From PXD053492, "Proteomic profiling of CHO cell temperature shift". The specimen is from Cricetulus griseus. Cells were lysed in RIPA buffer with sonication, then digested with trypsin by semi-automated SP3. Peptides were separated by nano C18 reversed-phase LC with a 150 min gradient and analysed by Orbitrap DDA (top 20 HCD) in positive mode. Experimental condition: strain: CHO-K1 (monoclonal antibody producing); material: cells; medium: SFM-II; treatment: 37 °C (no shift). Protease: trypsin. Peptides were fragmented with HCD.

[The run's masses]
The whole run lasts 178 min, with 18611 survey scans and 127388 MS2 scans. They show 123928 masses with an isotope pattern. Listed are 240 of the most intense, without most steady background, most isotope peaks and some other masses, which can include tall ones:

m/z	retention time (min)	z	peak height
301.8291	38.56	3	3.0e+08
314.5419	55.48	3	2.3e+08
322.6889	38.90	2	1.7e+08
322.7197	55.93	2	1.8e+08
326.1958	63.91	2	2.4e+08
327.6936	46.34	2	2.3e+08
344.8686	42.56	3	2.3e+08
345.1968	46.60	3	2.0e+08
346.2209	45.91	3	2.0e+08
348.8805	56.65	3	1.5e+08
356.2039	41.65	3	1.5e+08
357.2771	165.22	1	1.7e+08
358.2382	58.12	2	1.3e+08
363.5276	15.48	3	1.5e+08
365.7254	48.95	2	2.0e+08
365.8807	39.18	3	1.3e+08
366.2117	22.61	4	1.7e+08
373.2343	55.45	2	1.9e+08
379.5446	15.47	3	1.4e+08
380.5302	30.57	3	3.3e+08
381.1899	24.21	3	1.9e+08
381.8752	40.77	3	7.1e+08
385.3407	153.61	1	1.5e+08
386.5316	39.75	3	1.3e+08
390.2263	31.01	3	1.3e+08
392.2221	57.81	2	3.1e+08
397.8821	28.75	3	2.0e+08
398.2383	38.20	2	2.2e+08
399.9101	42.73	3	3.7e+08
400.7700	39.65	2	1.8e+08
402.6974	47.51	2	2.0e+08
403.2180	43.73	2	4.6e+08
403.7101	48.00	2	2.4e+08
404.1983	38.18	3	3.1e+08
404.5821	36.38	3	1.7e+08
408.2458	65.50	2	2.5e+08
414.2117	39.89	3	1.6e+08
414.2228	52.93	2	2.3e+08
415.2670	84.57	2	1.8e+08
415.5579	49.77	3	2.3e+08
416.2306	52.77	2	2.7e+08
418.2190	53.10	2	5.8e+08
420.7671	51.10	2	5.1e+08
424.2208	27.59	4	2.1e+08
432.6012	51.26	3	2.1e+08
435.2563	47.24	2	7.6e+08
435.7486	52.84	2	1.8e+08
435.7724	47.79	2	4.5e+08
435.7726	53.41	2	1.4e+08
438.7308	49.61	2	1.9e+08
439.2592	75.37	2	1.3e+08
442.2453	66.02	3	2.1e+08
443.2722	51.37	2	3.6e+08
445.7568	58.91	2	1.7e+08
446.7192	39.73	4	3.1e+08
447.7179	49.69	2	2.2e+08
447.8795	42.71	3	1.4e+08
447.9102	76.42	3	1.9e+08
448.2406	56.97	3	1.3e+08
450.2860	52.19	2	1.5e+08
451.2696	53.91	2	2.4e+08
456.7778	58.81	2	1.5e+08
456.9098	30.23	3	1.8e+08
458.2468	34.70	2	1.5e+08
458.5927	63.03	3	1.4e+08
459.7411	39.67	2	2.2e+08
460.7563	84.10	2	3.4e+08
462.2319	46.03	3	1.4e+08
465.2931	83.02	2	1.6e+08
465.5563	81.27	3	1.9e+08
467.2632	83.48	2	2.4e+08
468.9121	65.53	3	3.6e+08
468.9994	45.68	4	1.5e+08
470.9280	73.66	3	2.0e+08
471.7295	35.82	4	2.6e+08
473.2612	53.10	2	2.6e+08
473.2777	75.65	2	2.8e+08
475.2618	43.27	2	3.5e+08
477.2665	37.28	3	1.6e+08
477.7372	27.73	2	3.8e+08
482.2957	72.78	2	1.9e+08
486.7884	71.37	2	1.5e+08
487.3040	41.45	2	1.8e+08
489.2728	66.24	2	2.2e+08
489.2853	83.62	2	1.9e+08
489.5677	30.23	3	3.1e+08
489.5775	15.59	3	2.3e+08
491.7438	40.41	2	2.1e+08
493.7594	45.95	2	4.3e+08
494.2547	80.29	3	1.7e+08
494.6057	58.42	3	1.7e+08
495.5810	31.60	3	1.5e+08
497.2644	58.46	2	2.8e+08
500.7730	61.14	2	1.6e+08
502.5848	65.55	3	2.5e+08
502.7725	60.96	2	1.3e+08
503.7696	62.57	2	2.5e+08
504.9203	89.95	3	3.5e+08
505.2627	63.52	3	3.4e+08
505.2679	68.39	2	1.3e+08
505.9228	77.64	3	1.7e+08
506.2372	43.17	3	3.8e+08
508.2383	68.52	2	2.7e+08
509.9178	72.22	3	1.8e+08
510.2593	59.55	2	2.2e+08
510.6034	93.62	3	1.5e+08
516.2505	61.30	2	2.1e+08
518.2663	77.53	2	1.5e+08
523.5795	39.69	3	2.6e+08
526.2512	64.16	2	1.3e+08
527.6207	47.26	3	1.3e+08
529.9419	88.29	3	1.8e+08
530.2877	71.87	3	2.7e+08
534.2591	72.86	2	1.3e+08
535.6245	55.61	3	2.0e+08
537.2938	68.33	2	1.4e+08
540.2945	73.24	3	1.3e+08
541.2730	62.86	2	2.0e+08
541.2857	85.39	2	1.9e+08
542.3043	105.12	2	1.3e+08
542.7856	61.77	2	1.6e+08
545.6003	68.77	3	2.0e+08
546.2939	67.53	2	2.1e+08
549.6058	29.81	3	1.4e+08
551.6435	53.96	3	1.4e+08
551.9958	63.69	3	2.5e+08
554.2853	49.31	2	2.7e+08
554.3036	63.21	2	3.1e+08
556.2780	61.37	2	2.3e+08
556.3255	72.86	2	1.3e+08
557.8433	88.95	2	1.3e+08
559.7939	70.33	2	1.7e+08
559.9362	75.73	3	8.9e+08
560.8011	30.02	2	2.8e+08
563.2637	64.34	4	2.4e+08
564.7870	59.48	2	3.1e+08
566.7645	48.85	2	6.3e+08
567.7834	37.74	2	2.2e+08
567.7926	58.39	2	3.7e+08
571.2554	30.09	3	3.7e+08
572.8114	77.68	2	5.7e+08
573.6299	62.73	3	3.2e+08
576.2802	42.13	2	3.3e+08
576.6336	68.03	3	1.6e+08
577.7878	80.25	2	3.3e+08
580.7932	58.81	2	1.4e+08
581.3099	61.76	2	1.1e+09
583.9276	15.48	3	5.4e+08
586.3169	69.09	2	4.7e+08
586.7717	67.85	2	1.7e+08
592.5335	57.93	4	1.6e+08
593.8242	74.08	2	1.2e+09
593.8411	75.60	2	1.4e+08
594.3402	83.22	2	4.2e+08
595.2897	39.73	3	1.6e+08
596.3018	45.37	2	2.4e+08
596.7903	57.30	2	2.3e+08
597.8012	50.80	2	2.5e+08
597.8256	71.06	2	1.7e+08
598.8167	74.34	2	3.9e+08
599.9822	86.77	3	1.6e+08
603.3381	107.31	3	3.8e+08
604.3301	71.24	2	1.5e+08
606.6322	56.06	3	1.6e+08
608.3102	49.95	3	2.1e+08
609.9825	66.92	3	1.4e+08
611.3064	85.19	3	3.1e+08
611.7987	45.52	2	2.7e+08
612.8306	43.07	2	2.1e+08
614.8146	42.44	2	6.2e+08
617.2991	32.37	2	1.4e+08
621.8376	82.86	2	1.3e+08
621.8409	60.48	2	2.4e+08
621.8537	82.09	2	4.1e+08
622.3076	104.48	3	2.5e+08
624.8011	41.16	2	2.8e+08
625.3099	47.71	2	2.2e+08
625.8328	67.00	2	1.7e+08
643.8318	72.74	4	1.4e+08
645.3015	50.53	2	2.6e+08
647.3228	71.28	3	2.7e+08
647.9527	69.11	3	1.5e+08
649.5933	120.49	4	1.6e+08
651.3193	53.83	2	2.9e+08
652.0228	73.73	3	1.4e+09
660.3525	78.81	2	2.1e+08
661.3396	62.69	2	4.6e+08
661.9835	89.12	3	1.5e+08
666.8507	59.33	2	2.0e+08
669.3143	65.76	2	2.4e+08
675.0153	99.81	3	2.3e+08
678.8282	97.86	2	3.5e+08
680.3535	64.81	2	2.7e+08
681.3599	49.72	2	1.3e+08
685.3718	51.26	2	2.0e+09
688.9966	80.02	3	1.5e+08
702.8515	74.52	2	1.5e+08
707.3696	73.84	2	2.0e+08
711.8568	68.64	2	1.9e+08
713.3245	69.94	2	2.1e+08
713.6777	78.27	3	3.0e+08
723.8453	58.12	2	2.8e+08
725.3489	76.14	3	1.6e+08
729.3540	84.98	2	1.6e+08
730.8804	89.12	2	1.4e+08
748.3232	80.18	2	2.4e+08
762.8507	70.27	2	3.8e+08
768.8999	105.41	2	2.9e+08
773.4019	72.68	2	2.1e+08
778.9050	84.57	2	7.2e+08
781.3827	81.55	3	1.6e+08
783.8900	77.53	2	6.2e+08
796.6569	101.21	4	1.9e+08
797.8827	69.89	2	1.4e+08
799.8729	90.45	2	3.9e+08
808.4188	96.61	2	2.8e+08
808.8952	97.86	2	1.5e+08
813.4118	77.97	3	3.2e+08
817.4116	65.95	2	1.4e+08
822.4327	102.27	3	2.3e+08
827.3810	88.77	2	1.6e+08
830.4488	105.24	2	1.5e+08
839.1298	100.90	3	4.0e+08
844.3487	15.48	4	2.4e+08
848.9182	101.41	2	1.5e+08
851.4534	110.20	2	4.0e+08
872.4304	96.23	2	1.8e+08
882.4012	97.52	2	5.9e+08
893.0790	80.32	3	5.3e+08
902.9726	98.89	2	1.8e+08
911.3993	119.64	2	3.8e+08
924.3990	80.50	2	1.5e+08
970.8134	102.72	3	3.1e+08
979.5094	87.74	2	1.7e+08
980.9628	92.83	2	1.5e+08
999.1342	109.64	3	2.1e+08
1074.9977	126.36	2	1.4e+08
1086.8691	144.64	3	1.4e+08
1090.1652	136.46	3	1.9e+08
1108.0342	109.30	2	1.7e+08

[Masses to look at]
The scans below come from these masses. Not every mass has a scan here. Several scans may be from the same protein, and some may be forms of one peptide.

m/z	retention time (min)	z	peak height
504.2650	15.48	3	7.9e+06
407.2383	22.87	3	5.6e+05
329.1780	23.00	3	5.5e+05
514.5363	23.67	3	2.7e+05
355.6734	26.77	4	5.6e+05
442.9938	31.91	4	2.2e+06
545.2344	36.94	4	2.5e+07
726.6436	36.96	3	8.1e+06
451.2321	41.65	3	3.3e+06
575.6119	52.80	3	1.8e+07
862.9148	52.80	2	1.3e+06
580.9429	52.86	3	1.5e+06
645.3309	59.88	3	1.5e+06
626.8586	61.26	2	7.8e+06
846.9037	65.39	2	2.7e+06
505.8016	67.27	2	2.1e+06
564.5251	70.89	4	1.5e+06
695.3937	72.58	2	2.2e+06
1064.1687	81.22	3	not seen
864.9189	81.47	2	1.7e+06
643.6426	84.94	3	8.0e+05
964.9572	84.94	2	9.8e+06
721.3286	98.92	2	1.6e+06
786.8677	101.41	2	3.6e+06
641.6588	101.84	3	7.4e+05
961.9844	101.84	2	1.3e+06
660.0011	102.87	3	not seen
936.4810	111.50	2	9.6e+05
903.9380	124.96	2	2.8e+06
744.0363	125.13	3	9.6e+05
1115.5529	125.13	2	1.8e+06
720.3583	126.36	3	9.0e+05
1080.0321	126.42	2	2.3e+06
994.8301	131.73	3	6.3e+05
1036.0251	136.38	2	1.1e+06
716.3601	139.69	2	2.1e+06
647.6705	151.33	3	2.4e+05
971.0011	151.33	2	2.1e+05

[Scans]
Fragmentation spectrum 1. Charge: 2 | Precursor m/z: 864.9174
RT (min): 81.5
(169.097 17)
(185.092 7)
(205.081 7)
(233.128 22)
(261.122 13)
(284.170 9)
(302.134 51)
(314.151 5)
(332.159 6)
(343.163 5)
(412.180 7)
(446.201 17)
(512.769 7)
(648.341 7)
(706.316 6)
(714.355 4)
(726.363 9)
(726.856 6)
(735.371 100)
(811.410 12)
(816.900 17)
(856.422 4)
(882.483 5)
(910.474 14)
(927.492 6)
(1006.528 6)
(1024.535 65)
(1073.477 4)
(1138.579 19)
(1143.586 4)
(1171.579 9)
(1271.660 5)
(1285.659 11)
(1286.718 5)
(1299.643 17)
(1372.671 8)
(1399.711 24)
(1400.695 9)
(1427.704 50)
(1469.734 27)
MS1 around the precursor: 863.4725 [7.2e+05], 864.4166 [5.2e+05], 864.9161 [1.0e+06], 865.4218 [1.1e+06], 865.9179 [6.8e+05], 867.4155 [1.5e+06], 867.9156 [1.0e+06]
What each peak is: 205.081 y2, 302.134 y3, 648.341 b6, 811.410 b7, 910.474 b8, 512.769 b9++, 1171.579 b10, 1299.643 b11, 1427.704 b12, 714.355 b12++, 412.180 y4-H2O, 882.483 a8, 1143.586 a10, 1399.711 a12, 169.097 internal PA
Interpretation: RSLGYAYVNFQQPAD
Match probability: 0.99
From: Polyadenylate-binding protein (Pabpc1, A0A3L7ISI1)

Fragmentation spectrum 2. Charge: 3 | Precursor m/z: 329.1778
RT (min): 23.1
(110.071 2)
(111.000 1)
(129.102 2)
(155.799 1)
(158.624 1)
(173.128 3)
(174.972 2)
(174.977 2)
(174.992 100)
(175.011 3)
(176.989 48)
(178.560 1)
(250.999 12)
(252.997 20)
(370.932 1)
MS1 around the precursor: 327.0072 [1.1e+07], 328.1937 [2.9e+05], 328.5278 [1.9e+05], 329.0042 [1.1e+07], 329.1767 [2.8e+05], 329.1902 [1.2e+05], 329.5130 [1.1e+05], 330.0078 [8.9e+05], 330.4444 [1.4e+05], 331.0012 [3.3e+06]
What each peak is: no ion series assigned
Interpretation: no reliable match

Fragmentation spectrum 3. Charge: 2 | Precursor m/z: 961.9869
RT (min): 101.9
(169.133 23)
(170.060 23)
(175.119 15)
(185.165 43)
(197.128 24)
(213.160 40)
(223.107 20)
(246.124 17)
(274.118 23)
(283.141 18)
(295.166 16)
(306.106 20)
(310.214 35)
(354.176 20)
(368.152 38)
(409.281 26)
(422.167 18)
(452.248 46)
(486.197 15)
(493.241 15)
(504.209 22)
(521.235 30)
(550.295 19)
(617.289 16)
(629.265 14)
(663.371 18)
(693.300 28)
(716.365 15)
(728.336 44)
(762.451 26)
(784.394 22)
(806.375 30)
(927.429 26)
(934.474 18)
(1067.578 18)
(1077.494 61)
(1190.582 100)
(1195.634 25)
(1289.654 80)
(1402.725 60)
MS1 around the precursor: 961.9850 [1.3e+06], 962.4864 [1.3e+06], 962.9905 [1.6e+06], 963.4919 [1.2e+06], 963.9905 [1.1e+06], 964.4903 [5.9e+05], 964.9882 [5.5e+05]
What each peak is: 175.119 y1, 693.300 y5, 806.375 y6, 1077.494 y9, 1190.582 y10, 1289.654 y11, 1402.725 y12, 422.167 b4, 521.235 b5, 504.209 b5-NH3, 617.289 b6-NH3, 716.365 b7-NH3, 223.107 a2, 493.241 a5, 185.165 internal VL-CO, 213.160 internal VL
Interpretation: SYGNVLVLDGVIQC(cam)TER
Match probability: 0.90

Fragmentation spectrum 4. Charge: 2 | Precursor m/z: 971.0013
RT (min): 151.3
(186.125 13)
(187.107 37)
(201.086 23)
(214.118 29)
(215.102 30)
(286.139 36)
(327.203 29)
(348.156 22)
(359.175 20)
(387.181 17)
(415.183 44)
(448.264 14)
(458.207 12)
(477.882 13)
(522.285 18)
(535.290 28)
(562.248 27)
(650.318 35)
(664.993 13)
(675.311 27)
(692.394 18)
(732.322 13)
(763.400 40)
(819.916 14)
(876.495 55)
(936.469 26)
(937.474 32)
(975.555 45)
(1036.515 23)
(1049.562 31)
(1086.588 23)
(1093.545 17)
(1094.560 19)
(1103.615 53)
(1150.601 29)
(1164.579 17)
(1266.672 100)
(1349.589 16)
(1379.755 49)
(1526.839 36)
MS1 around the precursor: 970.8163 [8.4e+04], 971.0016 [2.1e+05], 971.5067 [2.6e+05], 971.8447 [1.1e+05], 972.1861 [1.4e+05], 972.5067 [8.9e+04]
What each peak is: 448.264 y4, 535.290 y5, 650.318 y6, 763.400 y7, 876.495 y8, 975.555 y9, 1103.615 y10, 1266.672 y11, 1379.755 y12, 1526.839 y13, 215.102 b2, 286.139 b3, 415.183 b4, 562.248 b5, 1086.588 y10-NH3, 819.916 y14-NH3++, 187.107 a2, 201.086 internal AE, 348.156 internal AEF
Interpretation: DVAEFLYQVLIDSMGLK
Match probability: 0.99
From: Signal recognition particle receptor subunit beta (LOC100767241, A0A9J7JXU9)
Apparently also in the isolation window: NVLIFDLGGGTFDVSILTIEDGIFEVK, 3+, precursor 971.19. Ions: 214.118 b2, 327.203 b3, 692.394 y6, 936.469 y8, 1150.601 y10

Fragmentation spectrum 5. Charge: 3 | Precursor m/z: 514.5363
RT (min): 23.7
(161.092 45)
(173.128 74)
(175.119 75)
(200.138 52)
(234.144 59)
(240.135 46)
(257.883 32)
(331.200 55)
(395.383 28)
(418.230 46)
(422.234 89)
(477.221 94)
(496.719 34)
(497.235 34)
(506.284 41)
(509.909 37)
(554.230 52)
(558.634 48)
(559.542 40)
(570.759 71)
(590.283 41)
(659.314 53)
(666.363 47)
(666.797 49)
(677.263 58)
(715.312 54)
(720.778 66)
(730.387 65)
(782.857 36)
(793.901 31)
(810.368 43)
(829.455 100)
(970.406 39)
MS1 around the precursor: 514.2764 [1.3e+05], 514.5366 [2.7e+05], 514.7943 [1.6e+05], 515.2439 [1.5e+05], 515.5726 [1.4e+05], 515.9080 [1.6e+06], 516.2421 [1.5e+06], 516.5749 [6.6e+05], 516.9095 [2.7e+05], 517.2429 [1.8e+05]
What each peak is: 234.144 y2, 331.200 y3, 418.230 y4, 590.283 y6, 810.368 y8, 970.406 y9, 554.230 y10++, 677.263 y12++, 720.778 y13++, 161.092 a2
Interpretation: TSDMHC(cam)GYGDSPSK
Match probability: 0.99
From: Adenylyl cyclase-associated protein (Cap1, G3HN88)

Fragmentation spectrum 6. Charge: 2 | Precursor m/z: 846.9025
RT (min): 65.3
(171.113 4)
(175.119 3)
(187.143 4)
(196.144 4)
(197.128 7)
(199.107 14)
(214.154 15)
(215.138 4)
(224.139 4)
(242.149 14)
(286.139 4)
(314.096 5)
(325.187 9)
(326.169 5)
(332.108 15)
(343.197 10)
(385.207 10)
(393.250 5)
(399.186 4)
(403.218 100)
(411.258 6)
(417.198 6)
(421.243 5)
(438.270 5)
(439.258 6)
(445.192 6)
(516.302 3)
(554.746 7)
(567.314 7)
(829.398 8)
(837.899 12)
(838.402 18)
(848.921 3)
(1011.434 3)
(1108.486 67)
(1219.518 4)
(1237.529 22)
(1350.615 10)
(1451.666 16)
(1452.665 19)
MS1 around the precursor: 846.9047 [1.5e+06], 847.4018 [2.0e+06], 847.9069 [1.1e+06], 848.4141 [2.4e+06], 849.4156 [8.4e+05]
What each peak is: 175.119 y1, 1011.434 y8, 1108.486 y9, 554.746 y9++, 1237.529 y10, 1350.615 y11, 1451.666 y12, 242.149 b2, 343.197 b3, 1219.518 y10-H2O, 224.139 b2-H2O, 325.187 b3-H2O, 326.169 b3-NH3, 438.270 b4-H2O, 439.258 b4-NH3, 567.314 b5-H2O, 214.154 a2, 837.899 parent-H2O++, 187.143 internal LT-CO, 197.128 internal LT-H2O, 215.138 internal LT, 838.402 parent-H2O++ isotope, 1452.665 y12 isotope
Interpretation: QLTIEPYSQEEAER
Match probability: 0.90
From: Zinc finger protein 593 (Znf593, G3I3E0)

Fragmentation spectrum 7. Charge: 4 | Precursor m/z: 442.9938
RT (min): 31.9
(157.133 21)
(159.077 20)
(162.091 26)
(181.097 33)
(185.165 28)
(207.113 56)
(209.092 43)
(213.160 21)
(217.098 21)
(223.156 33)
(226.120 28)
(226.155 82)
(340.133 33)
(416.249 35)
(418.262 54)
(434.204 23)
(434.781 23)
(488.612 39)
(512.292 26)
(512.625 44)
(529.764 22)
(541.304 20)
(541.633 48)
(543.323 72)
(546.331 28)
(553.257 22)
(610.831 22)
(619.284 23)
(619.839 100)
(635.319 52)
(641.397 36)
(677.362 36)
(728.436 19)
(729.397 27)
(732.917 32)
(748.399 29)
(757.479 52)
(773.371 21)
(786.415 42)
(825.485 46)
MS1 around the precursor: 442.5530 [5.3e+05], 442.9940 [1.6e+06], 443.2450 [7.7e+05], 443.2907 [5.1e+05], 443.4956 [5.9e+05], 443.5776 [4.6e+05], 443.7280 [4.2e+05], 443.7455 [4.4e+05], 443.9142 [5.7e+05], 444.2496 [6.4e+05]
What each peak is: 416.249 y4, 641.397 y6, 728.436 y7, 825.485 y8, 619.839 y12++, 488.612 y14+++, 512.292 y15+++, 541.304 y16+++, 677.362 b13++, 610.831 y12-H2O++, 217.098 b2-H2O, 207.113 a2, 512.625 y15+++ isotope
Interpretation: FSAPKPQTSPSPKPATK
Match probability: 0.99
From: Adenylyl cyclase-associated protein (Cap1, G3HN88)

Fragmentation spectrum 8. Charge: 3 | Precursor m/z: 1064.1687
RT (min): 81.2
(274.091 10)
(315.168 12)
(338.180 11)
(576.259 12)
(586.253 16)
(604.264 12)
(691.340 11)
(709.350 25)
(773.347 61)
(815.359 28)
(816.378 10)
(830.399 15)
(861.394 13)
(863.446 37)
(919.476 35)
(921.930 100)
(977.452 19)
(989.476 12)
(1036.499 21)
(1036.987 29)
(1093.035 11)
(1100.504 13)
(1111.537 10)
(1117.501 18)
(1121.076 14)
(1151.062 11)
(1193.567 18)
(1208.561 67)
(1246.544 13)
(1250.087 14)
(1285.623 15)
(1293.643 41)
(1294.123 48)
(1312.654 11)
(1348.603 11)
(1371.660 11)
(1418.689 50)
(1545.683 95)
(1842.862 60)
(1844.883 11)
What each peak is: 338.180 y2, 861.394 y6, 1117.501 y8, 1246.544 y9, 1545.683 y12, 773.347 y12++, 1842.862 y15, 921.930 y15++, 1036.499 y17++, 1093.035 y18++, 1193.567 y20++, 1250.087 y21++, 1293.643 y22++, 1371.660 y24++, 604.264 b7, 977.452 y16-NH3++, 586.253 b7-H2O, 1100.504 b12-H2O, 576.259 a7, 315.168 internal LSN
Interpretation: GTSSDGVSLSNLTQPSLPTTEQQQEEHYR with an M+1 precursor
Match probability: 0.90
From: Regulation of nuclear pre-mRNA domain-containing protein 2 (A0A8C2MSB4)

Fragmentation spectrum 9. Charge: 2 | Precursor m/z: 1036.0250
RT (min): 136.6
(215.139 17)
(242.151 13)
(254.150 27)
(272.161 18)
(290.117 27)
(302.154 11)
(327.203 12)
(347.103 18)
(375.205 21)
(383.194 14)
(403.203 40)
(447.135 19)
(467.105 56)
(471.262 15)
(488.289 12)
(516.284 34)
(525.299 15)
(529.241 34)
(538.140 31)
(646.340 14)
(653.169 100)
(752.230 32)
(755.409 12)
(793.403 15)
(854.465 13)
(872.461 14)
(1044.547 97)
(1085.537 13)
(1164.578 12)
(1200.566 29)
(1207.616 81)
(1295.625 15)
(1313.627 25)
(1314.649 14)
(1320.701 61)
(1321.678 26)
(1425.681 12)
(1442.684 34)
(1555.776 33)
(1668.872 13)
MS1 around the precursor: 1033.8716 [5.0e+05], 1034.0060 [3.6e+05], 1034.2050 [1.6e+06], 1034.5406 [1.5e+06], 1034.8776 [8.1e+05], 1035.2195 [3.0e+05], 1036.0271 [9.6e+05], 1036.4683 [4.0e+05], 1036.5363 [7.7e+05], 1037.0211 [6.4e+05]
What each peak is: 529.241 y4, 755.409 y6, 1085.537 y9, 1200.566 y10, 1313.627 y11, 1442.684 y12, 1555.776 y13, 1668.872 y14, 215.139 b2, 272.161 b3, 403.203 b4, 516.284 b5, 1295.625 y11-H2O, 1425.681 y12-NH3, 254.150 b3-H2O, 375.205 a4, 488.289 a5, 290.117 internal TGM, 302.154 internal GML
Interpretation: ITGMLLEIDNSELLHMLE
Match probability: 0.99
From: Polyadenylate-binding protein (Pabpc1, A0A3L7ISI1)

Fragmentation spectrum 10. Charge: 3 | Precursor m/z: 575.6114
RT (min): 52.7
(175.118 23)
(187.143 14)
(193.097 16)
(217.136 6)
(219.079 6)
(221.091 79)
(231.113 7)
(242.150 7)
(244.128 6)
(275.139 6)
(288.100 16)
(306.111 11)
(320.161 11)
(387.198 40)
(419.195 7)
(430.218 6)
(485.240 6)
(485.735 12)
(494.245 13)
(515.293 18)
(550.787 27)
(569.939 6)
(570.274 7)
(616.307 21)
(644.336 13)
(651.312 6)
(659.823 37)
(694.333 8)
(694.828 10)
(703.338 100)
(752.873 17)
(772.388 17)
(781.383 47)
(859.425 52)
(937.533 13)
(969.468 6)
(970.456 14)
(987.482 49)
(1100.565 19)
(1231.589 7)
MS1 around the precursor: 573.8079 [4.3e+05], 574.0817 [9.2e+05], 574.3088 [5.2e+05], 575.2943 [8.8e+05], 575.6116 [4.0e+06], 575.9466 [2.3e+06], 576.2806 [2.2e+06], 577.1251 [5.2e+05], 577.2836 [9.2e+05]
What each peak is: 175.118 y1, 387.198 y3, 515.293 y4, 644.336 y5, 772.388 y6, 859.425 y7, 430.218 y7++, 987.482 y8, 494.245 y8++, 1100.565 y9, 550.787 y9++, 616.307 y10++, 659.823 y11++, 703.338 y12++, 752.873 y13++, 781.383 y14++, 221.091 b2, 320.161 b3, 969.468 y8-H2O, 970.456 y8-NH3, 485.240 y8-H2O++, 485.735 y8-NH3++, 651.312 y11-NH3++, 694.333 y12-H2O++, 694.828 y12-NH3++, 193.097 a2, 569.939 parent-NH3+++, 219.079 internal SM, 242.150 internal IQ, 244.128 internal GVS, 288.100 internal SSM-H2O, 306.111 internal SSM, 419.195 internal SSMI, 570.274 parent-NH3+++ isotope
Interpretation: YGVSSMIQSQEKPDR
Match probability: 0.99
From: Aspartate--tRNA ligase, cytoplasmic (Dars1, A0A8C2N5R4)

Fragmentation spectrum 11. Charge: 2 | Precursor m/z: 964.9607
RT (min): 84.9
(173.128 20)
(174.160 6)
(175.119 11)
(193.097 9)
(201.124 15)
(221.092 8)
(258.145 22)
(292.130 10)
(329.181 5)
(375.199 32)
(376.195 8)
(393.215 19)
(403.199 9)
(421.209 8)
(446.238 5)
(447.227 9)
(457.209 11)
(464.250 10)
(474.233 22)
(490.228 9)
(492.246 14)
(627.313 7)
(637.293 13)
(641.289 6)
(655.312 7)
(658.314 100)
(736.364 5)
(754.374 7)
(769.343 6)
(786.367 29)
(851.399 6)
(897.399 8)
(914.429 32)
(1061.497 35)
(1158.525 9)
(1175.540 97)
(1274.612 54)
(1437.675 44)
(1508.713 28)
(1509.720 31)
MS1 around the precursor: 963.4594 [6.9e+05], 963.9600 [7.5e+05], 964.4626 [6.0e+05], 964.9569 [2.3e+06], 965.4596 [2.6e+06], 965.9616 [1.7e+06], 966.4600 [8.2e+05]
What each peak is: 175.119 y1, 375.199 y3, 490.228 y4, 658.314 y6, 786.367 y7, 914.429 y8, 1061.497 y9, 1175.540 y10, 1274.612 y11, 1437.675 y12, 1508.713 y13, 201.124 b2, 258.145 b3, 421.209 b4, 492.246 b5, 655.312 b6, 754.374 b7, 641.289 y6-NH3, 769.343 y7-NH3, 897.399 y8-NH3, 1158.525 y10-NH3, 403.199 b4-H2O, 474.233 b5-H2O, 637.293 b6-H2O, 736.364 b7-H2O, 851.399 b8-NH3, 173.128 a2, 393.215 a4, 464.250 a5, 627.313 a6, 193.097 internal GY-CO, 221.092 internal GY, 292.130 internal GYA, 1509.720 y13 isotope
Interpretation: SLGYAYVNFQQPADAER
Match probability: 0.99
From: Polyadenylate-binding protein (Pabpc1, A0A3L7ISI1)

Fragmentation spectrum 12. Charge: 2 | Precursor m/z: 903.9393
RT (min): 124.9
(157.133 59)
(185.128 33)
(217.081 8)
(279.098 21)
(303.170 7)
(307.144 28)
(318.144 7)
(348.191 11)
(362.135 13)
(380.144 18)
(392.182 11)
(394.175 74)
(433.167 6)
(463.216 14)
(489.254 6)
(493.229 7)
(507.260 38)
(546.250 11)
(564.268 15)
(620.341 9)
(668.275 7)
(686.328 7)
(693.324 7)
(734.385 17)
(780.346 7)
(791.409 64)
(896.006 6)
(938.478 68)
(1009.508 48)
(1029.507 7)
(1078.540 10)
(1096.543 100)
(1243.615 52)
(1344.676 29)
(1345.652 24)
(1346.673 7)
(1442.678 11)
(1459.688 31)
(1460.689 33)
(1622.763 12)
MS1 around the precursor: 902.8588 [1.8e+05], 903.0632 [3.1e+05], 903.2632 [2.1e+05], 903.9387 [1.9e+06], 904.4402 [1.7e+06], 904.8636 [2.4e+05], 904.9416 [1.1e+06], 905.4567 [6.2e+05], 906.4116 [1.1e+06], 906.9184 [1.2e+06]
What each peak is: 307.144 y2, 394.175 y3, 507.260 y4, 620.341 y5, 734.385 y6, 791.409 y7, 938.478 y8, 1009.508 y9, 1096.543 y10, 1243.615 y11, 1344.676 y12, 1459.688 y13, 1622.763 y14, 185.128 b2, 348.191 b3, 463.216 b4, 564.268 b5, 489.254 y4-H2O, 1078.540 y10-H2O, 1442.678 y13-NH3, 546.250 b5-H2O, 693.324 b6-H2O, 780.346 b7-H2O, 157.133 a2, 217.081 internal DT, 279.098 internal YD, 362.135 internal YDT-H2O, 380.144 internal YDT, 392.182 internal LYD, 493.229 internal LYDT, 1460.689 y13 isotope
Interpretation: ALYDTFSAFGNILSC(cam)K
Match probability: 0.99
From: Polyadenylate-binding protein (Pabpc1, A0A3L7ISI1)

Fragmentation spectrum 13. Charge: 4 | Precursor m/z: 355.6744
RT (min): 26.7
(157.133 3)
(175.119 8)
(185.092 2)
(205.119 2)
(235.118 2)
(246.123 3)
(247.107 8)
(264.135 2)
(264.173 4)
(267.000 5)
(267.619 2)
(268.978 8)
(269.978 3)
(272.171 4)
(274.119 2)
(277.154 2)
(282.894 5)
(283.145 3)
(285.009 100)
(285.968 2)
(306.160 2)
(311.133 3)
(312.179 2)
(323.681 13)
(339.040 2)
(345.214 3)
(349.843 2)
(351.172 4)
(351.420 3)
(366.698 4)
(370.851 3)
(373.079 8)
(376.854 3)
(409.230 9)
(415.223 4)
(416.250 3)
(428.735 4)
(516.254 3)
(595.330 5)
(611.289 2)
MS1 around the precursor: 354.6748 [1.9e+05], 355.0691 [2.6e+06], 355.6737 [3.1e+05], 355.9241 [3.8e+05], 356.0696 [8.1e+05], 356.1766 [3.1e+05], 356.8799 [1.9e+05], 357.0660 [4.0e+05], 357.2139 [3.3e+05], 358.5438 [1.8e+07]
What each peak is: 175.119 y1, 312.179 y2, 409.230 y3, 205.119 y3++, 595.330 y5, 366.698 y6++, 415.223 y7++, 277.154 y7+++, 306.160 y8+++, 516.254 y9++, 376.854 y10+++, 282.894 y10++++, 274.119 b2-H2O, 264.135 a2, 351.172 parent-H2O++++, 351.420 parent-NH3++++, 283.145 y10++++ isotope
Interpretation: QYPDSPHSVPHR
Match probability: 0.99
From: Regulation of nuclear pre-mRNA domain-containing protein 2 (A0A8C2MSB4)

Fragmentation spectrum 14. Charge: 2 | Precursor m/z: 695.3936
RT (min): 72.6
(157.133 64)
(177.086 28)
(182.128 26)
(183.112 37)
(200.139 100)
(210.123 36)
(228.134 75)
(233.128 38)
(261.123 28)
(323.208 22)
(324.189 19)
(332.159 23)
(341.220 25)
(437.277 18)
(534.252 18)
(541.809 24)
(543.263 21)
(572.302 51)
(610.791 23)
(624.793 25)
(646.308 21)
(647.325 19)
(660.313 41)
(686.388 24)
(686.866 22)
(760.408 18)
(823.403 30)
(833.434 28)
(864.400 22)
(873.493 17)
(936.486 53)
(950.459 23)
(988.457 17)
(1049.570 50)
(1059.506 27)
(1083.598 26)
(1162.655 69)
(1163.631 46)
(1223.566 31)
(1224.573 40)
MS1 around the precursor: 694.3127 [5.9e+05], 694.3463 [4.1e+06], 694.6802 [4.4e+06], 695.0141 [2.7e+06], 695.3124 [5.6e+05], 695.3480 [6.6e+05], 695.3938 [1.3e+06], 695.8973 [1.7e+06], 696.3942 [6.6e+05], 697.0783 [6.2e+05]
What each peak is: 936.486 y7, 1049.570 y8, 1162.655 y9, 228.134 b2, 341.220 b3, 210.123 b2-H2O, 323.208 b3-H2O, 324.189 b3-NH3, 437.277 b4-NH3, 200.139 a2, 686.388 parent-H2O++
Interpretation: NLLIFGWGRWK
Match probability: 0.90
From: Chromodomain-helicase-DNA-binding protein 6 (H671_6g15997, A0A061HXG1)

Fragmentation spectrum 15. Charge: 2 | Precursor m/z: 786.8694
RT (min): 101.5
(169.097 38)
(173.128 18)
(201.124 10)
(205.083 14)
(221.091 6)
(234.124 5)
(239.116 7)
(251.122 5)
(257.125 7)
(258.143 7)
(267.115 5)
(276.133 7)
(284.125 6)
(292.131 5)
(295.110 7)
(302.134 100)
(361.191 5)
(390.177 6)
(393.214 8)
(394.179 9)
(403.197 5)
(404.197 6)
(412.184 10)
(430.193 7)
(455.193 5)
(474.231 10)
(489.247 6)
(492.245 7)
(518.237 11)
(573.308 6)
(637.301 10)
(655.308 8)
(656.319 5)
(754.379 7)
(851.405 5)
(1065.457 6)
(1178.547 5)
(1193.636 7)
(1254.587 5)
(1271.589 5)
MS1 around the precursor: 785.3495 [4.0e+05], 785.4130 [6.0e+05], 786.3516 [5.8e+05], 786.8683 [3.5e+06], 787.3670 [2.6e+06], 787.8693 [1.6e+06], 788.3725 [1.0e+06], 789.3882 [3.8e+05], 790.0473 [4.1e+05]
Compared with scan 1, the neutral mass is about 156.10 Da lighter. Recurring here: that scan's y2 and y3. Moved by the same mass: that scan's b6 to 492.245 (b5 here), b7 to 655.308 (b6 here), b8 to 754.379 (b7 here), b12 to 1271.589 (b11 here).
What each peak is: 205.083 y2, 302.134 y3, 430.193 y4, 201.124 b2, 258.143 b3, 492.245 b5, 655.308 b6, 754.379 b7, 1271.589 b11, 284.125 y3-H2O, 412.184 y4-H2O, 403.197 b4-H2O, 474.231 b5-H2O, 637.301 b6-H2O, 851.405 b8-NH3, 1254.587 b11-NH3, 173.128 a2, 169.097 internal PA, 221.091 internal GY, 257.125 internal QQ, 276.133 internal FQ, 292.131 internal GYA, 390.177 internal NFQ, 455.193 internal GYAY, 489.247 internal VNFQ, 518.237 internal NFQQ
Interpretation: SLGYAYVNFQQPAD
Match probability: 0.99
From: Polyadenylate-binding protein (Pabpc1, A0A3L7ISI1)

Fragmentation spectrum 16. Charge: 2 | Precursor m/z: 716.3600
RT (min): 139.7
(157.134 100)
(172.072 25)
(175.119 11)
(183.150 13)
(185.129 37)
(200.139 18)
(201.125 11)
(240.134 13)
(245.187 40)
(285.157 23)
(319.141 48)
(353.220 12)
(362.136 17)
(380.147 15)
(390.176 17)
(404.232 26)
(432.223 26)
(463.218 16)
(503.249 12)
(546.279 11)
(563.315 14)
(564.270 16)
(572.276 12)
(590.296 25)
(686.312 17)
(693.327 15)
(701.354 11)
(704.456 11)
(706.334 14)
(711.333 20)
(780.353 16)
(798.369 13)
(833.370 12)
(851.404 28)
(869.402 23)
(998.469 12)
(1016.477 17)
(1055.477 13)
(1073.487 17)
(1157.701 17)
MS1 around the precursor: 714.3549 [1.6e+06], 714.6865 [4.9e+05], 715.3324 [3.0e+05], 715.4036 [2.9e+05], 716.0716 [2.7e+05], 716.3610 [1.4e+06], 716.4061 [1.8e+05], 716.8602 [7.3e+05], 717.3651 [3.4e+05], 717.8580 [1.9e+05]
Compared with scan 12, the neutral mass is about 375.16 Da lighter. The peaks in common include that scan's b2, b4 and b5. Shifted by that mass: scan 12's y5 to 245.187 (y2 here), y8 to 563.315 (y5 here).
What each peak is: 245.187 y2, 563.315 y5, 185.129 b2, 463.218 b4, 564.270 b5, 711.333 b6, 798.369 b7, 869.402 b8, 1016.477 b9, 1073.487 b10, 693.327 b6-H2O, 780.353 b7-H2O, 851.404 b8-H2O, 998.469 b9-H2O, 1055.477 b10-H2O, 157.134 a2, 172.072 internal GN, 285.157 internal GNI, 319.141 internal FGN, 362.136 internal YDT-H2O, 380.147 internal YDT, 390.176 internal AFGN, 432.223 internal FGNI
Interpretation: ALYDTFSAFGNIL
Match probability: 0.99
From: Polyadenylate-binding protein (Pabpc1, A0A3L7ISI1)

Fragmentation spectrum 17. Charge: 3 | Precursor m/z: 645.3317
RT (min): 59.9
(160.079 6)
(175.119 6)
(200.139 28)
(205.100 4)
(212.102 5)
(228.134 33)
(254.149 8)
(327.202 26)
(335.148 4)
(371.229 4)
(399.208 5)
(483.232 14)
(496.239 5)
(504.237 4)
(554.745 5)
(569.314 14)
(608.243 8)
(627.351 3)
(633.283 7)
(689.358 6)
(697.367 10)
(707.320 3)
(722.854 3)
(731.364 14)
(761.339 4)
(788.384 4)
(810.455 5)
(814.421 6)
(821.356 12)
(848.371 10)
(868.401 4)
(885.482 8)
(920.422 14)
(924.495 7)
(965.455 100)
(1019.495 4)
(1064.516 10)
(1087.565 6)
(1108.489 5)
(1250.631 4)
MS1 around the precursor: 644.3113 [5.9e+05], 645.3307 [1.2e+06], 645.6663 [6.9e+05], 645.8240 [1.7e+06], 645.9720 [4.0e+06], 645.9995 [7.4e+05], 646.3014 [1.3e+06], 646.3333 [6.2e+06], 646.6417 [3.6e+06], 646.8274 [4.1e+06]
Relative to scan 6, the neutral mass is about 241.18 Da heavier. The peaks in common include scan 6's y1, y9 and y9++.
What each peak is: 175.119 y1, 504.237 y4, 633.283 y5, 761.339 y6, 848.371 y7, 1108.489 y9, 554.745 y9++
Interpretation: LKQLTIEPYSQEEAER
Match probability: 0.90
From: Zinc finger protein 593 (Znf593, G3I3E0)
Apparently also in the isolation window: MTQNPNYYNLQGISHR, 3+, precursor 645.97. Ions: 399.208 y3, 569.314 y5, 697.367 y6, 810.455 y7, 924.495 y8, 1087.565 y9, 1250.631 y10

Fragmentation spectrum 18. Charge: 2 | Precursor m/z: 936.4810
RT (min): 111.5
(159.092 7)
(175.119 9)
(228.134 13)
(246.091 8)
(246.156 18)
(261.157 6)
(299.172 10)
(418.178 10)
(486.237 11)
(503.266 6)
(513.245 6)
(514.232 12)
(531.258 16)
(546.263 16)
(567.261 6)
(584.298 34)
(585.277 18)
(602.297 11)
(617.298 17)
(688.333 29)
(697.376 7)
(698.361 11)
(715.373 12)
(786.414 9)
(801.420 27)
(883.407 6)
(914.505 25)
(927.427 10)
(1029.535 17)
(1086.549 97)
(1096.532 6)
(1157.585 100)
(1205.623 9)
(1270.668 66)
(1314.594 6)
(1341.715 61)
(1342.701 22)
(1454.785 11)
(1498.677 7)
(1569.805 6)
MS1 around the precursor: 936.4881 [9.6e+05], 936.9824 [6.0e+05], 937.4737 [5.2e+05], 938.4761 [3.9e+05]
What each peak is: 175.119 y1, 246.156 y2, 546.263 y5, 617.298 y6, 688.333 y7, 801.420 y8, 914.505 y9, 1029.535 y10, 1086.549 y11, 1157.585 y12, 1270.668 y13, 1341.715 y14, 1454.785 y15, 418.178 b4, 531.258 b5, 602.297 b6, 715.373 b7, 786.414 b8, 513.245 b5-H2O, 514.232 b5-NH3, 585.277 b6-NH3, 697.376 b7-H2O, 698.361 b7-NH3, 503.266 a5, 228.134 internal NL, 246.091 internal MN, 299.172 internal NLA
Interpretation: ATMNLALAGDILAAGQDAR
Match probability: 0.99
From: Prolactin regulatory element-binding protein (Preb, G3GXS8)

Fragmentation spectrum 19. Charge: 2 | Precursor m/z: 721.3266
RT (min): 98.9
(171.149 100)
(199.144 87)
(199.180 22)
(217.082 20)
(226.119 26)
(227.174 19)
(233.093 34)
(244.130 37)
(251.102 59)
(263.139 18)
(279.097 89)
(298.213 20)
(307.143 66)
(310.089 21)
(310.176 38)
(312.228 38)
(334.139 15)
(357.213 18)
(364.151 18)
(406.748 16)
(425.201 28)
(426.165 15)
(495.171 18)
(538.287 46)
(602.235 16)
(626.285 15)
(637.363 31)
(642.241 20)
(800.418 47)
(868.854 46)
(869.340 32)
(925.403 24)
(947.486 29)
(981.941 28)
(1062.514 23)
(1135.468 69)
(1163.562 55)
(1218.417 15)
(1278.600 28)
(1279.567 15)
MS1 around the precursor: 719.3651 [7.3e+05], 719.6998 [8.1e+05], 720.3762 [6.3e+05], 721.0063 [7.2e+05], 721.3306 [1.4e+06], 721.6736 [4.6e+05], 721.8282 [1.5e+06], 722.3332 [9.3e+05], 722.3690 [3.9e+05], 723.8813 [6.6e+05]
What each peak is: 310.176 y2, 425.201 y3, 538.287 y4, 800.418 y6, 947.486 y7, 1062.514 y8, 1163.562 y9, 1278.600 y10, 279.097 b2, 495.171 b4, 642.241 b5, 251.102 a2, 357.213 internal LDK, 364.151 internal TDF, 426.165 internal DFY
Interpretation: YDTDFYVLDKY
Match probability: 0.99
From: Aspartate--tRNA ligase, cytoplasmic (Dars1, A0A8C2N5R4)

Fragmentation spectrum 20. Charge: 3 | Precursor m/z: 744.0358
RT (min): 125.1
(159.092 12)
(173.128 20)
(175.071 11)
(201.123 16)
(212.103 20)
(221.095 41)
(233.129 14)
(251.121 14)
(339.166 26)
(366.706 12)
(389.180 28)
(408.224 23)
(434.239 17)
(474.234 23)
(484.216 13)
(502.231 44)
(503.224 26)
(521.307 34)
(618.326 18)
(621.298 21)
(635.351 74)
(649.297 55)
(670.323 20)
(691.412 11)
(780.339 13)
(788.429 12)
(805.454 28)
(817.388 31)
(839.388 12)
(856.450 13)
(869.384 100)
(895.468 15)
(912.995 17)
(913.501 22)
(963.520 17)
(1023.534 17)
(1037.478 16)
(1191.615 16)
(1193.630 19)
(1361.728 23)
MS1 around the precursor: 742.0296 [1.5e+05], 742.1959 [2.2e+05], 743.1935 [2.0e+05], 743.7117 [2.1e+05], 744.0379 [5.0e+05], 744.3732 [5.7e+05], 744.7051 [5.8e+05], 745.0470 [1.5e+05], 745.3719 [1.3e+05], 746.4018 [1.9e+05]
What each peak is: 221.095 y2, 869.384 y8, 1037.478 y10, 691.412 b7, 805.454 b8, 1193.630 b11, 1361.728 b13, 788.429 b8-NH3, 339.166 internal PPSG, 389.180 internal PYQ, 408.224 internal VPNP, 502.231 internal PPSGY, 503.224 internal NPYQ, 521.307 internal PNPVI, 635.351 internal PNPVIN, 649.297 internal PPSGYF
Interpretation: AVPNPVINPYQPAPPSGYFMA
Match probability: 0.90
From: Polyadenylate-binding protein (Pabpc1, A0A3L7ISI1)

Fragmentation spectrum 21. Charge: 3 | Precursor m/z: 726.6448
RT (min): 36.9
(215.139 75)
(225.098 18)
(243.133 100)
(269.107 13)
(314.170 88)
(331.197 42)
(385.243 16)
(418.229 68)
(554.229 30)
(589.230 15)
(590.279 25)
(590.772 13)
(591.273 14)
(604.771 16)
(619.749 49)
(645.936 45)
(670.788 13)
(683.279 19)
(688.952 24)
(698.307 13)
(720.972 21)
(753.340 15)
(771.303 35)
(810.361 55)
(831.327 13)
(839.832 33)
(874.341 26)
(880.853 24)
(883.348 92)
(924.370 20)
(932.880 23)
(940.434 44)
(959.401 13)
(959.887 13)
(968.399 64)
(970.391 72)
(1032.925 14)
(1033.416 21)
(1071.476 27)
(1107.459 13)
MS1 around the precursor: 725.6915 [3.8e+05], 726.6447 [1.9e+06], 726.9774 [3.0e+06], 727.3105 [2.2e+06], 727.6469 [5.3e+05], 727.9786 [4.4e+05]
Compared with scan 5, this peptide measures about 636.33 Da heavier. Recurring here: that scan's y3, y4, y6, y8, y9 and y10++.
What each peak is: 331.197 y3, 418.229 y4, 590.279 y6, 753.340 y7, 810.361 y8, 970.391 y9, 1107.459 y10, 554.229 y10++, 619.749 y11++, 771.303 y14++, 839.832 y15++, 883.348 y16++, 932.880 y17++, 968.399 y18++, 645.936 y18+++, 1032.925 y19++, 688.952 y19+++, 243.133 b2, 314.170 b3, 940.434 b9, 1071.476 b10, 604.771 b11++, 880.853 b16++, 924.370 b17++, 874.341 y16-H2O++, 959.401 y18-H2O++, 959.887 y18-NH3++, 215.139 a2, 720.972 parent-NH3+++, 225.098 internal SH, 269.107 internal MH
Interpretation: LEAVSHTSDMHC(cam)GYGDSPSK
Match probability: 0.99
From: Adenylyl cyclase-associated protein (Cap1, G3HN88)

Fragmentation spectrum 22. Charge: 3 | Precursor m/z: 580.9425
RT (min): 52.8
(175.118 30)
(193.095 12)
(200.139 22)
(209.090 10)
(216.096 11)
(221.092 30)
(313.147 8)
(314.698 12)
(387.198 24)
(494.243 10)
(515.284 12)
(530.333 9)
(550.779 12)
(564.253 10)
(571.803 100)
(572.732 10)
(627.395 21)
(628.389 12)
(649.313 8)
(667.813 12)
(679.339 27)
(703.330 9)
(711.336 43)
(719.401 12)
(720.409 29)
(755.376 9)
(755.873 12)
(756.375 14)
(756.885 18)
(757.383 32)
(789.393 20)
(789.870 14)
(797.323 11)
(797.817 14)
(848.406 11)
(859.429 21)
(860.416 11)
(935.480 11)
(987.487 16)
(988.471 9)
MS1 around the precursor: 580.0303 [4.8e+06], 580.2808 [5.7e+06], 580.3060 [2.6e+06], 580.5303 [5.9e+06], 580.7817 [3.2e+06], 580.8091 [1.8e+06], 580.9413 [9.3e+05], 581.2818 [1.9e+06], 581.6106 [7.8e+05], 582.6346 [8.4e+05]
Against scan 10, this peptide measures about 15.99 Da heavier. The peaks in common include that scan's b2, y1, y3, y4, y7, y8, y8++ and y9++. Shifted by that mass, divided by the ion's charge: that scan's y11++ to 667.813, y12++ to 711.336, y14++ to 789.393.
What each peak is: 175.118 y1, 387.198 y3, 515.284 y4, 859.429 y7, 987.487 y8, 494.243 y8++, 550.779 y9++, 667.813 y11++, 711.336 y12++, 789.393 y14++, 221.092 b2, 755.376 y6-NH3, 679.339 y12-CH4SO++, 757.383 y14-CH4SO++, 193.095 a2
Interpretation: YGVSSM(ox)IQSQEKPDR
Match probability: 0.99
From: Aspartate--tRNA ligase, cytoplasmic (Dars1, A0A8C2N5R4)

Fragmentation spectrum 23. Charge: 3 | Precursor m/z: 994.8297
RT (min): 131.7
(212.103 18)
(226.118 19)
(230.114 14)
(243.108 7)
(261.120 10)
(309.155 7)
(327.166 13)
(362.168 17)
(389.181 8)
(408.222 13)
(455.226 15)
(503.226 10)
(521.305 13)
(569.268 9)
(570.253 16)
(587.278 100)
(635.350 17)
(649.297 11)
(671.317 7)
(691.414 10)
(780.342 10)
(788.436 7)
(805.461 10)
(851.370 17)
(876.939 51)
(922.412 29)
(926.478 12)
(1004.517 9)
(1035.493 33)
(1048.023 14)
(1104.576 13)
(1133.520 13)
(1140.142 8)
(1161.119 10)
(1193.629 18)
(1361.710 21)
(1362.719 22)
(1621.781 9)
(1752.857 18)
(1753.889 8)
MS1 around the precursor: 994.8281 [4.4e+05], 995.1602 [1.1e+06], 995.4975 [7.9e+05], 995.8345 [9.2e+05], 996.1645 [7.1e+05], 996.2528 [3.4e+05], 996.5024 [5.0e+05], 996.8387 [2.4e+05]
Compared with scan 20, the neutral mass is about 752.38 Da heavier. Recurring here: that scan's b7, b8, b11 and b13. Shifted by that mass: scan 20's y8 to 1621.781 (y15 here).
What each peak is: 261.120 y2, 362.168 y3, 587.278 y5, 1621.781 y15, 691.414 b7, 805.461 b8, 1193.629 b11, 1361.710 b13, 243.108 y2-H2O, 569.268 y5-H2O, 570.253 y5-NH3, 788.436 b8-NH3, 309.155 internal PNP, 327.166 internal PQT, 389.181 internal PYQ, 408.222 internal VPNP, 455.226 internal PQTQ, 503.226 internal NPYQ, 521.305 internal PNPVI, 635.350 internal PNPVIN, 649.297 internal PPSGYF, 1362.719 b13 isotope
Interpretation: AVPNPVINPYQPAPPSGYFMAAIPQTQN
Match probability: 0.90
From: Polyadenylate-binding protein (Pabpc1, A0A3L7ISI1)

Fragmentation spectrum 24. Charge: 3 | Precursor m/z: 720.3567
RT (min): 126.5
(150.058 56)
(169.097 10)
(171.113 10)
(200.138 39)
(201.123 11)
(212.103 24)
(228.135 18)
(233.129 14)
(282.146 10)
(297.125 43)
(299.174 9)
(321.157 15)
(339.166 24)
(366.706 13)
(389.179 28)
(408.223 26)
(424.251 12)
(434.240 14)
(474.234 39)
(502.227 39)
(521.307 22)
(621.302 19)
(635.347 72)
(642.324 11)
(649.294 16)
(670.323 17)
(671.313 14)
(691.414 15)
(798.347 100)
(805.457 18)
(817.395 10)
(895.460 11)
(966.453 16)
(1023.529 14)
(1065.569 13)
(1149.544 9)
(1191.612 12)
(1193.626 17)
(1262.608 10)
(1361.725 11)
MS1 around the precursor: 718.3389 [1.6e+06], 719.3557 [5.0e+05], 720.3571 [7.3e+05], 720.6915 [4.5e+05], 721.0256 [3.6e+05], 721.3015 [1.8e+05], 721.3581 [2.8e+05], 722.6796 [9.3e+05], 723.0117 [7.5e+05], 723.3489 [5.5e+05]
Relative to scan 20, this peptide measures about 71.04 Da lighter. Shared peaks include that scan's b7, b8, b11 and b13. Moved by the same mass: scan 20's y2 to 150.058 (y1 here), y8 to 798.347 (y7 here), y10 to 966.453 (y9 here).
What each peak is: 150.058 y1, 297.125 y2, 798.347 y7, 966.453 y9, 171.113 b2, 691.414 b7, 805.457 b8, 1065.569 b10, 1193.626 b11, 1361.725 b13, 282.146 internal PPS, 339.166 internal PPSG, 389.179 internal PYQ, 408.223 internal VPNP, 502.227 internal PPSGY, 521.307 internal PNPVI, 635.347 internal PNPVIN, 649.294 internal PPSGYF
Interpretation: AVPNPVINPYQPAPPSGYFM
Match probability: 0.90
From: Polyadenylate-binding protein (Pabpc1, A0A3L7ISI1)

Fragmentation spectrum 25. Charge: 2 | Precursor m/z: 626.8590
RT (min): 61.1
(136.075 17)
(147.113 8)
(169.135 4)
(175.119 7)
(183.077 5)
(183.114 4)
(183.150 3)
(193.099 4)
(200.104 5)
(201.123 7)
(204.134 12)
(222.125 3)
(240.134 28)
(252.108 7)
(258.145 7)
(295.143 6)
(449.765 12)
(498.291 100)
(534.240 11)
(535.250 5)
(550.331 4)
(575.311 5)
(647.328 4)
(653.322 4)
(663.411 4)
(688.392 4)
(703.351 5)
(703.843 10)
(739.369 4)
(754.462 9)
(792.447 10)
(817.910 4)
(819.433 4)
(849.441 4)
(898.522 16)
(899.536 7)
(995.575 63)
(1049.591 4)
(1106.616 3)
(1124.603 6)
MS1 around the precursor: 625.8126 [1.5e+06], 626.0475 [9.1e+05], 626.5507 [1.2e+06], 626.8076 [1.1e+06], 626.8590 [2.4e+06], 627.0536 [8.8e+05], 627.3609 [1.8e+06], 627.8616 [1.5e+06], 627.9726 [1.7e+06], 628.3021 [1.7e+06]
What each peak is: 147.113 y1, 204.134 y2, 575.311 y5, 688.392 y6, 898.522 y8, 449.765 y8++, 995.575 y9, 498.291 y9++, 1124.603 y10, 258.145 b2, 1049.591 b9, 1106.616 b10, 240.134 b2-H2O, 663.411 internal PPLLEL
Interpretation: KEPPLLELEGK
Match probability: 0.99
From: Adenylyl cyclase-associated protein (Cap1, G3HN88)

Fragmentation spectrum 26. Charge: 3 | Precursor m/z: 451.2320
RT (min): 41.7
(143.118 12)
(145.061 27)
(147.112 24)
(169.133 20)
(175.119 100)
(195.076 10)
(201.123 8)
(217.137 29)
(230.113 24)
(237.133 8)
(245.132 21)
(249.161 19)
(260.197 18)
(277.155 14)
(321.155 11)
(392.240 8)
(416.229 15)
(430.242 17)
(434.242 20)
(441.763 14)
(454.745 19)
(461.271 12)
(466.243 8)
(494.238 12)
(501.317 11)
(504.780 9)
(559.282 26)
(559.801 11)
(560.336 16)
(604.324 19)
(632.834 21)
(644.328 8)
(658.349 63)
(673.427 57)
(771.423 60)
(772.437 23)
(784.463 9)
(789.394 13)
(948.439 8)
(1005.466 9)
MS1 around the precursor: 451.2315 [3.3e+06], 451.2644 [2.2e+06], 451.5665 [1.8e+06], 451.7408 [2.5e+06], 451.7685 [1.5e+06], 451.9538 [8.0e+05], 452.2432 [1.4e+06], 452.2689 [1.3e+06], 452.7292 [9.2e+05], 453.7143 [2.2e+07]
What each peak is: 147.112 y1, 260.197 y2, 771.423 y7, 454.745 y8++, 604.324 y11++, 632.834 y12++, 145.061 b2, 559.801 y10-H2O++
Interpretation: SGAEVHPEGVELK
Match probability: 0.99
From: Prolactin regulatory element-binding protein (Preb, G3GXS8)

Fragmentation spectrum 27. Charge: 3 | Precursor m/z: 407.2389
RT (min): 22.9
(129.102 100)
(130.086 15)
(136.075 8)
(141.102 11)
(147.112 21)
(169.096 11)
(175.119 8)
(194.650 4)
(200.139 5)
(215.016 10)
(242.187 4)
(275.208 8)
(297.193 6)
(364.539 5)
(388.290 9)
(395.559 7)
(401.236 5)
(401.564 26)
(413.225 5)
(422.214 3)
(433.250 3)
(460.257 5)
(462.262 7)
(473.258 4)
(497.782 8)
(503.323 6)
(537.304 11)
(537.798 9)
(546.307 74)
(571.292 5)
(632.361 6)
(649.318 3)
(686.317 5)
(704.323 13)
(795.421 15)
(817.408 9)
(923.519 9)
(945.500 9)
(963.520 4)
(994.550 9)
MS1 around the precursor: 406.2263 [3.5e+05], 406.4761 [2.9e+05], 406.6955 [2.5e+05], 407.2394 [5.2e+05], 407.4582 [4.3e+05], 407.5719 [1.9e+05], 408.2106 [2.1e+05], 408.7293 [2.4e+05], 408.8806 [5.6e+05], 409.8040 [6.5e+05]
What each peak is: no ion series assigned
Interpretation: unknown

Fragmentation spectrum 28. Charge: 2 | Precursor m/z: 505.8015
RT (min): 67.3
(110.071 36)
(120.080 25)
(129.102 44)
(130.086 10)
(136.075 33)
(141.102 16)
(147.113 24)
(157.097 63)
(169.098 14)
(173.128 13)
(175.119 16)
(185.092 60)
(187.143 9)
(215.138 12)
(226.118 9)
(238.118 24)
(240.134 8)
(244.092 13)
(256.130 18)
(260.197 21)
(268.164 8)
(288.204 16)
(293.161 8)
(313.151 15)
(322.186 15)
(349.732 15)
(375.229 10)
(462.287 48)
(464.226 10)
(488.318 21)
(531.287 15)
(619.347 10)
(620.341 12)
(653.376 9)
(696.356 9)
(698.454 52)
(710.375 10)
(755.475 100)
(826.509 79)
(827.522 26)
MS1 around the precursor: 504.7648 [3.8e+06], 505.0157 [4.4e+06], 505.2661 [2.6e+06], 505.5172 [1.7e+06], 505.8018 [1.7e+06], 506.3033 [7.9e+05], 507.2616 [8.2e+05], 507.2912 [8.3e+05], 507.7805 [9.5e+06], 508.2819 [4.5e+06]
What each peak is: 175.119 y1, 288.204 y2, 375.229 y3, 488.318 y4, 698.454 y6, 349.732 y6++, 755.475 y7, 826.509 y8, 462.287 y9++, 185.092 b2, 256.130 b3, 313.151 b4, 238.118 b3-H2O, 157.097 a2, 141.102 internal PA-CO, 169.098 internal PA, 226.118 internal PAG, 268.164 internal GPI
Interpretation: SPAGPILSIR
Match probability: 0.99
From: Polyadenylate-binding protein (Pabpc1, A0A3L7ISI1)

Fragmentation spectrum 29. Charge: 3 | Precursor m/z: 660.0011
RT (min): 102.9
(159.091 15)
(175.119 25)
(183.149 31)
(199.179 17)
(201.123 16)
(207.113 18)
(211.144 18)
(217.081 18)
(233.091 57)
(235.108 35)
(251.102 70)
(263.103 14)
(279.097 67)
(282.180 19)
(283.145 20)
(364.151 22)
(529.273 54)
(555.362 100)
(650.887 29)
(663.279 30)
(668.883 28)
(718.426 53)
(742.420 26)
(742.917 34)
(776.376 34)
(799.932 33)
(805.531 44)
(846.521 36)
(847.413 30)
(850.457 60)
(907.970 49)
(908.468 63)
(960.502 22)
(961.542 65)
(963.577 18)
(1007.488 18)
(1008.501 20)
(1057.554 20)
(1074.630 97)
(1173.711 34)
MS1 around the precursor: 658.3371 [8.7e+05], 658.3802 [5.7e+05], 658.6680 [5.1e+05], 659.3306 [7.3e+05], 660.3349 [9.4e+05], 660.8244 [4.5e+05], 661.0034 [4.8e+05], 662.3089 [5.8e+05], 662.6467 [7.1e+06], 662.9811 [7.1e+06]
Compared with scan 19, the neutral mass is about 536.34 Da heavier. Shared peaks include scan 19's b2. Moved by the same mass: scan 19's y2 to 846.521 (y7 here), y3 to 961.542 (y8 here), y4 to 1074.630 (y9 here).
What each peak is: 175.119 y1, 555.362 y5, 718.426 y6, 846.521 y7, 961.542 y8, 1074.630 y9, 1173.711 y10, 668.883 y11++, 742.420 y12++, 799.932 y13++, 850.457 y14++, 907.970 y15++, 279.097 b2, 251.102 a2, 183.149 internal PL-CO, 211.144 internal PL, 217.081 internal DT, 235.108 internal DF-CO, 263.103 internal DF, 282.180 internal PLA, 364.151 internal TDF, 742.917 y12++ isotope, 908.468 y15++ isotope
Interpretation: YDTDFYVLDKYPLAVR
Match probability: 0.99
From: Aspartate--tRNA ligase, cytoplasmic (Dars1, A0A8C2N5R4)

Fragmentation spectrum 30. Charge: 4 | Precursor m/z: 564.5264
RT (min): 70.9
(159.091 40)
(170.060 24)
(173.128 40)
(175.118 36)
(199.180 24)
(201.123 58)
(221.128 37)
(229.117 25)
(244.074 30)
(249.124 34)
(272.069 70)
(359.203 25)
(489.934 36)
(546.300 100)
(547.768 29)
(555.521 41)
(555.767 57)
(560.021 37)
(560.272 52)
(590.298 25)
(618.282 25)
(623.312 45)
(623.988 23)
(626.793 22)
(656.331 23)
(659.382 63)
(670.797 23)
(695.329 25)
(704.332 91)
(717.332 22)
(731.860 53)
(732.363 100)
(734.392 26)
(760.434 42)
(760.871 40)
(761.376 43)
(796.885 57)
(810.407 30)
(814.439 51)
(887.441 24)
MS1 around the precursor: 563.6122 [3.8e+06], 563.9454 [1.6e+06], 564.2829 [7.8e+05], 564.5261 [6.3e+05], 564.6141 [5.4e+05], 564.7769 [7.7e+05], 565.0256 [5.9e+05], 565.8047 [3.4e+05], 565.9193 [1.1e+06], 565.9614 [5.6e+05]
What each peak is: 175.118 y1, 546.300 y5, 659.382 y6, 760.434 y7, 704.332 y12++, 760.871 y13++, 810.407 y14++, 623.312 y16+++, 656.331 y17+++, 626.793 y11-H2O++, 695.329 y12-H2O++, 272.069 b2-NH3, 717.332 b6-H2O, 670.797 b11-H2O++, 560.021 parent-H2O++++, 560.272 parent-NH3++++, 173.128 internal VT-CO, 201.123 internal VT, 221.128 internal TF-CO, 249.124 internal TF, 761.376 y13++ isotope
Interpretation: QC(cam)VTFVLHEEDHTLGNSLR
Match probability: 0.99
From: DNA-directed RNA polymerases I and III subunit RPAC2 (LOC113830954, A0A8C2MRR7)

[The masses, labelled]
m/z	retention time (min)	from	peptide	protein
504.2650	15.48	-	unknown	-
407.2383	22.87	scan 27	unknown	-
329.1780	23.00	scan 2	unknown	-
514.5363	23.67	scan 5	TSDMHC(cam)GYGDSPSK	Cap1
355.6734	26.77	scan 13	QYPDSPHSVPHR	Regulation of nuclear pre-mRNA domain-containing protein 2 (A0A8C2MSB4)
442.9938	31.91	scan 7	FSAPKPQTSPSPKPATK	Cap1
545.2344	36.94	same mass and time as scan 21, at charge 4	LEAVSHTSDMHC(cam)GYGDSPSK	Cap1
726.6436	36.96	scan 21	LEAVSHTSDMHC(cam)GYGDSPSK	Cap1
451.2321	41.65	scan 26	SGAEVHPEGVELK	Preb
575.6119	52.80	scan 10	YGVSSMIQSQEKPDR	Dars1
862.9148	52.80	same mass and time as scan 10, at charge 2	YGVSSMIQSQEKPDR	Dars1
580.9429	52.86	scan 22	YGVSSM(ox)IQSQEKPDR	Dars1
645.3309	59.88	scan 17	LKQLTIEPYSQEEAER	Znf593
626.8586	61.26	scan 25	KEPPLLELEGK	Cap1
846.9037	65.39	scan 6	QLTIEPYSQEEAER	Znf593
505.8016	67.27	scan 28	SPAGPILSIR	Pabpc1
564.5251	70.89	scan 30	QC(cam)VTFVLHEEDHTLGNSLR	DNA-directed RNA polymerases I and III subunit RPAC2 (A0A8C2MRR7)
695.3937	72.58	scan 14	NLLIFGWGRWK	Chromodomain-helicase-DNA-binding protein 6 (A0A061HXG1)
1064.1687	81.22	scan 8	GTSSDGVSLSNLTQPSLPTTEQQQEEHYR with an M+1 precursor	Regulation of nuclear pre-mRNA domain-containing protein 2 (A0A8C2MSB4)
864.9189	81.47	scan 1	RSLGYAYVNFQQPAD	Pabpc1
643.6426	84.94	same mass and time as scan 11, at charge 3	SLGYAYVNFQQPADAER	Pabpc1
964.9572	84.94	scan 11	SLGYAYVNFQQPADAER	Pabpc1
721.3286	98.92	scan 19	YDTDFYVLDKY	Dars1
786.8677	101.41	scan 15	SLGYAYVNFQQPAD	Pabpc1
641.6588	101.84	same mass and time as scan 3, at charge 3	SYGNVLVLDGVIQC(cam)TER	-
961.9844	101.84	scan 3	SYGNVLVLDGVIQC(cam)TER	-
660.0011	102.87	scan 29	YDTDFYVLDKYPLAVR	Dars1
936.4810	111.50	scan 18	ATMNLALAGDILAAGQDAR	Preb
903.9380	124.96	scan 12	ALYDTFSAFGNILSC(cam)K	Pabpc1
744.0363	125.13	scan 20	AVPNPVINPYQPAPPSGYFMA	Pabpc1
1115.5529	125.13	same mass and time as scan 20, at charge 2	AVPNPVINPYQPAPPSGYFMA	Pabpc1
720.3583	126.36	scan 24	AVPNPVINPYQPAPPSGYFM	Pabpc1
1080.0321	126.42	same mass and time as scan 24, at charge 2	AVPNPVINPYQPAPPSGYFM	Pabpc1
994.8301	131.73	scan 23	AVPNPVINPYQPAPPSGYFMAAIPQTQN	Pabpc1
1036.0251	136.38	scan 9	ITGMLLEIDNSELLHMLE	Pabpc1
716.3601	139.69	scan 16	ALYDTFSAFGNIL	Pabpc1
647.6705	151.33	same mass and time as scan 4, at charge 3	DVAEFLYQVLIDSMGLK	Signal recognition particle receptor subunit beta (A0A9J7JXU9)
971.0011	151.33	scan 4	DVAEFLYQVLIDSMGLK	Signal recognition particle receptor subunit beta (A0A9J7JXU9)

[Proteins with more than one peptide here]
- Scans 1, 9, 11, 12, 15, 16, 20, 23, 24 and 28: 10 peptides of Polyadenylate-binding protein (Pabpc1, A0A3L7ISI1). These scans cover residues 32-41, 50-67, 114-129, 391-418 and 581-598 of its 636 residues.
- Scans 5, 7, 21 and 25: 4 peptides of Adenylyl cyclase-associated protein (Cap1, G3HN88). These scans cover residues 18-37 and 299-326 of its 474 residues.
- Scans 6 and 17: 2 peptides of Zinc finger protein 593 (Znf593, G3I3E0). These scans cover residues 89-104 of its 134 residues.
- Scans 8 and 13: 2 peptides of Regulation of nuclear pre-mRNA domain-containing protein 2 (A0A8C2MSB4). These scans cover residues 979-990 and 1051-1079 of its 1469 residues.
- Scans 10, 19, 22 and 29: 3 peptides of Aspartate--tRNA ligase, cytoplasmic (Dars1, A0A8C2N5R4). These scans cover residues 29-43 and 384-399 of its 501 residues.
- Scans 18 and 26: 2 peptides of Prolactin regulatory element-binding protein (Preb, G3GXS8). These scans cover residues 71-89 and 128-140 of its 417 residues.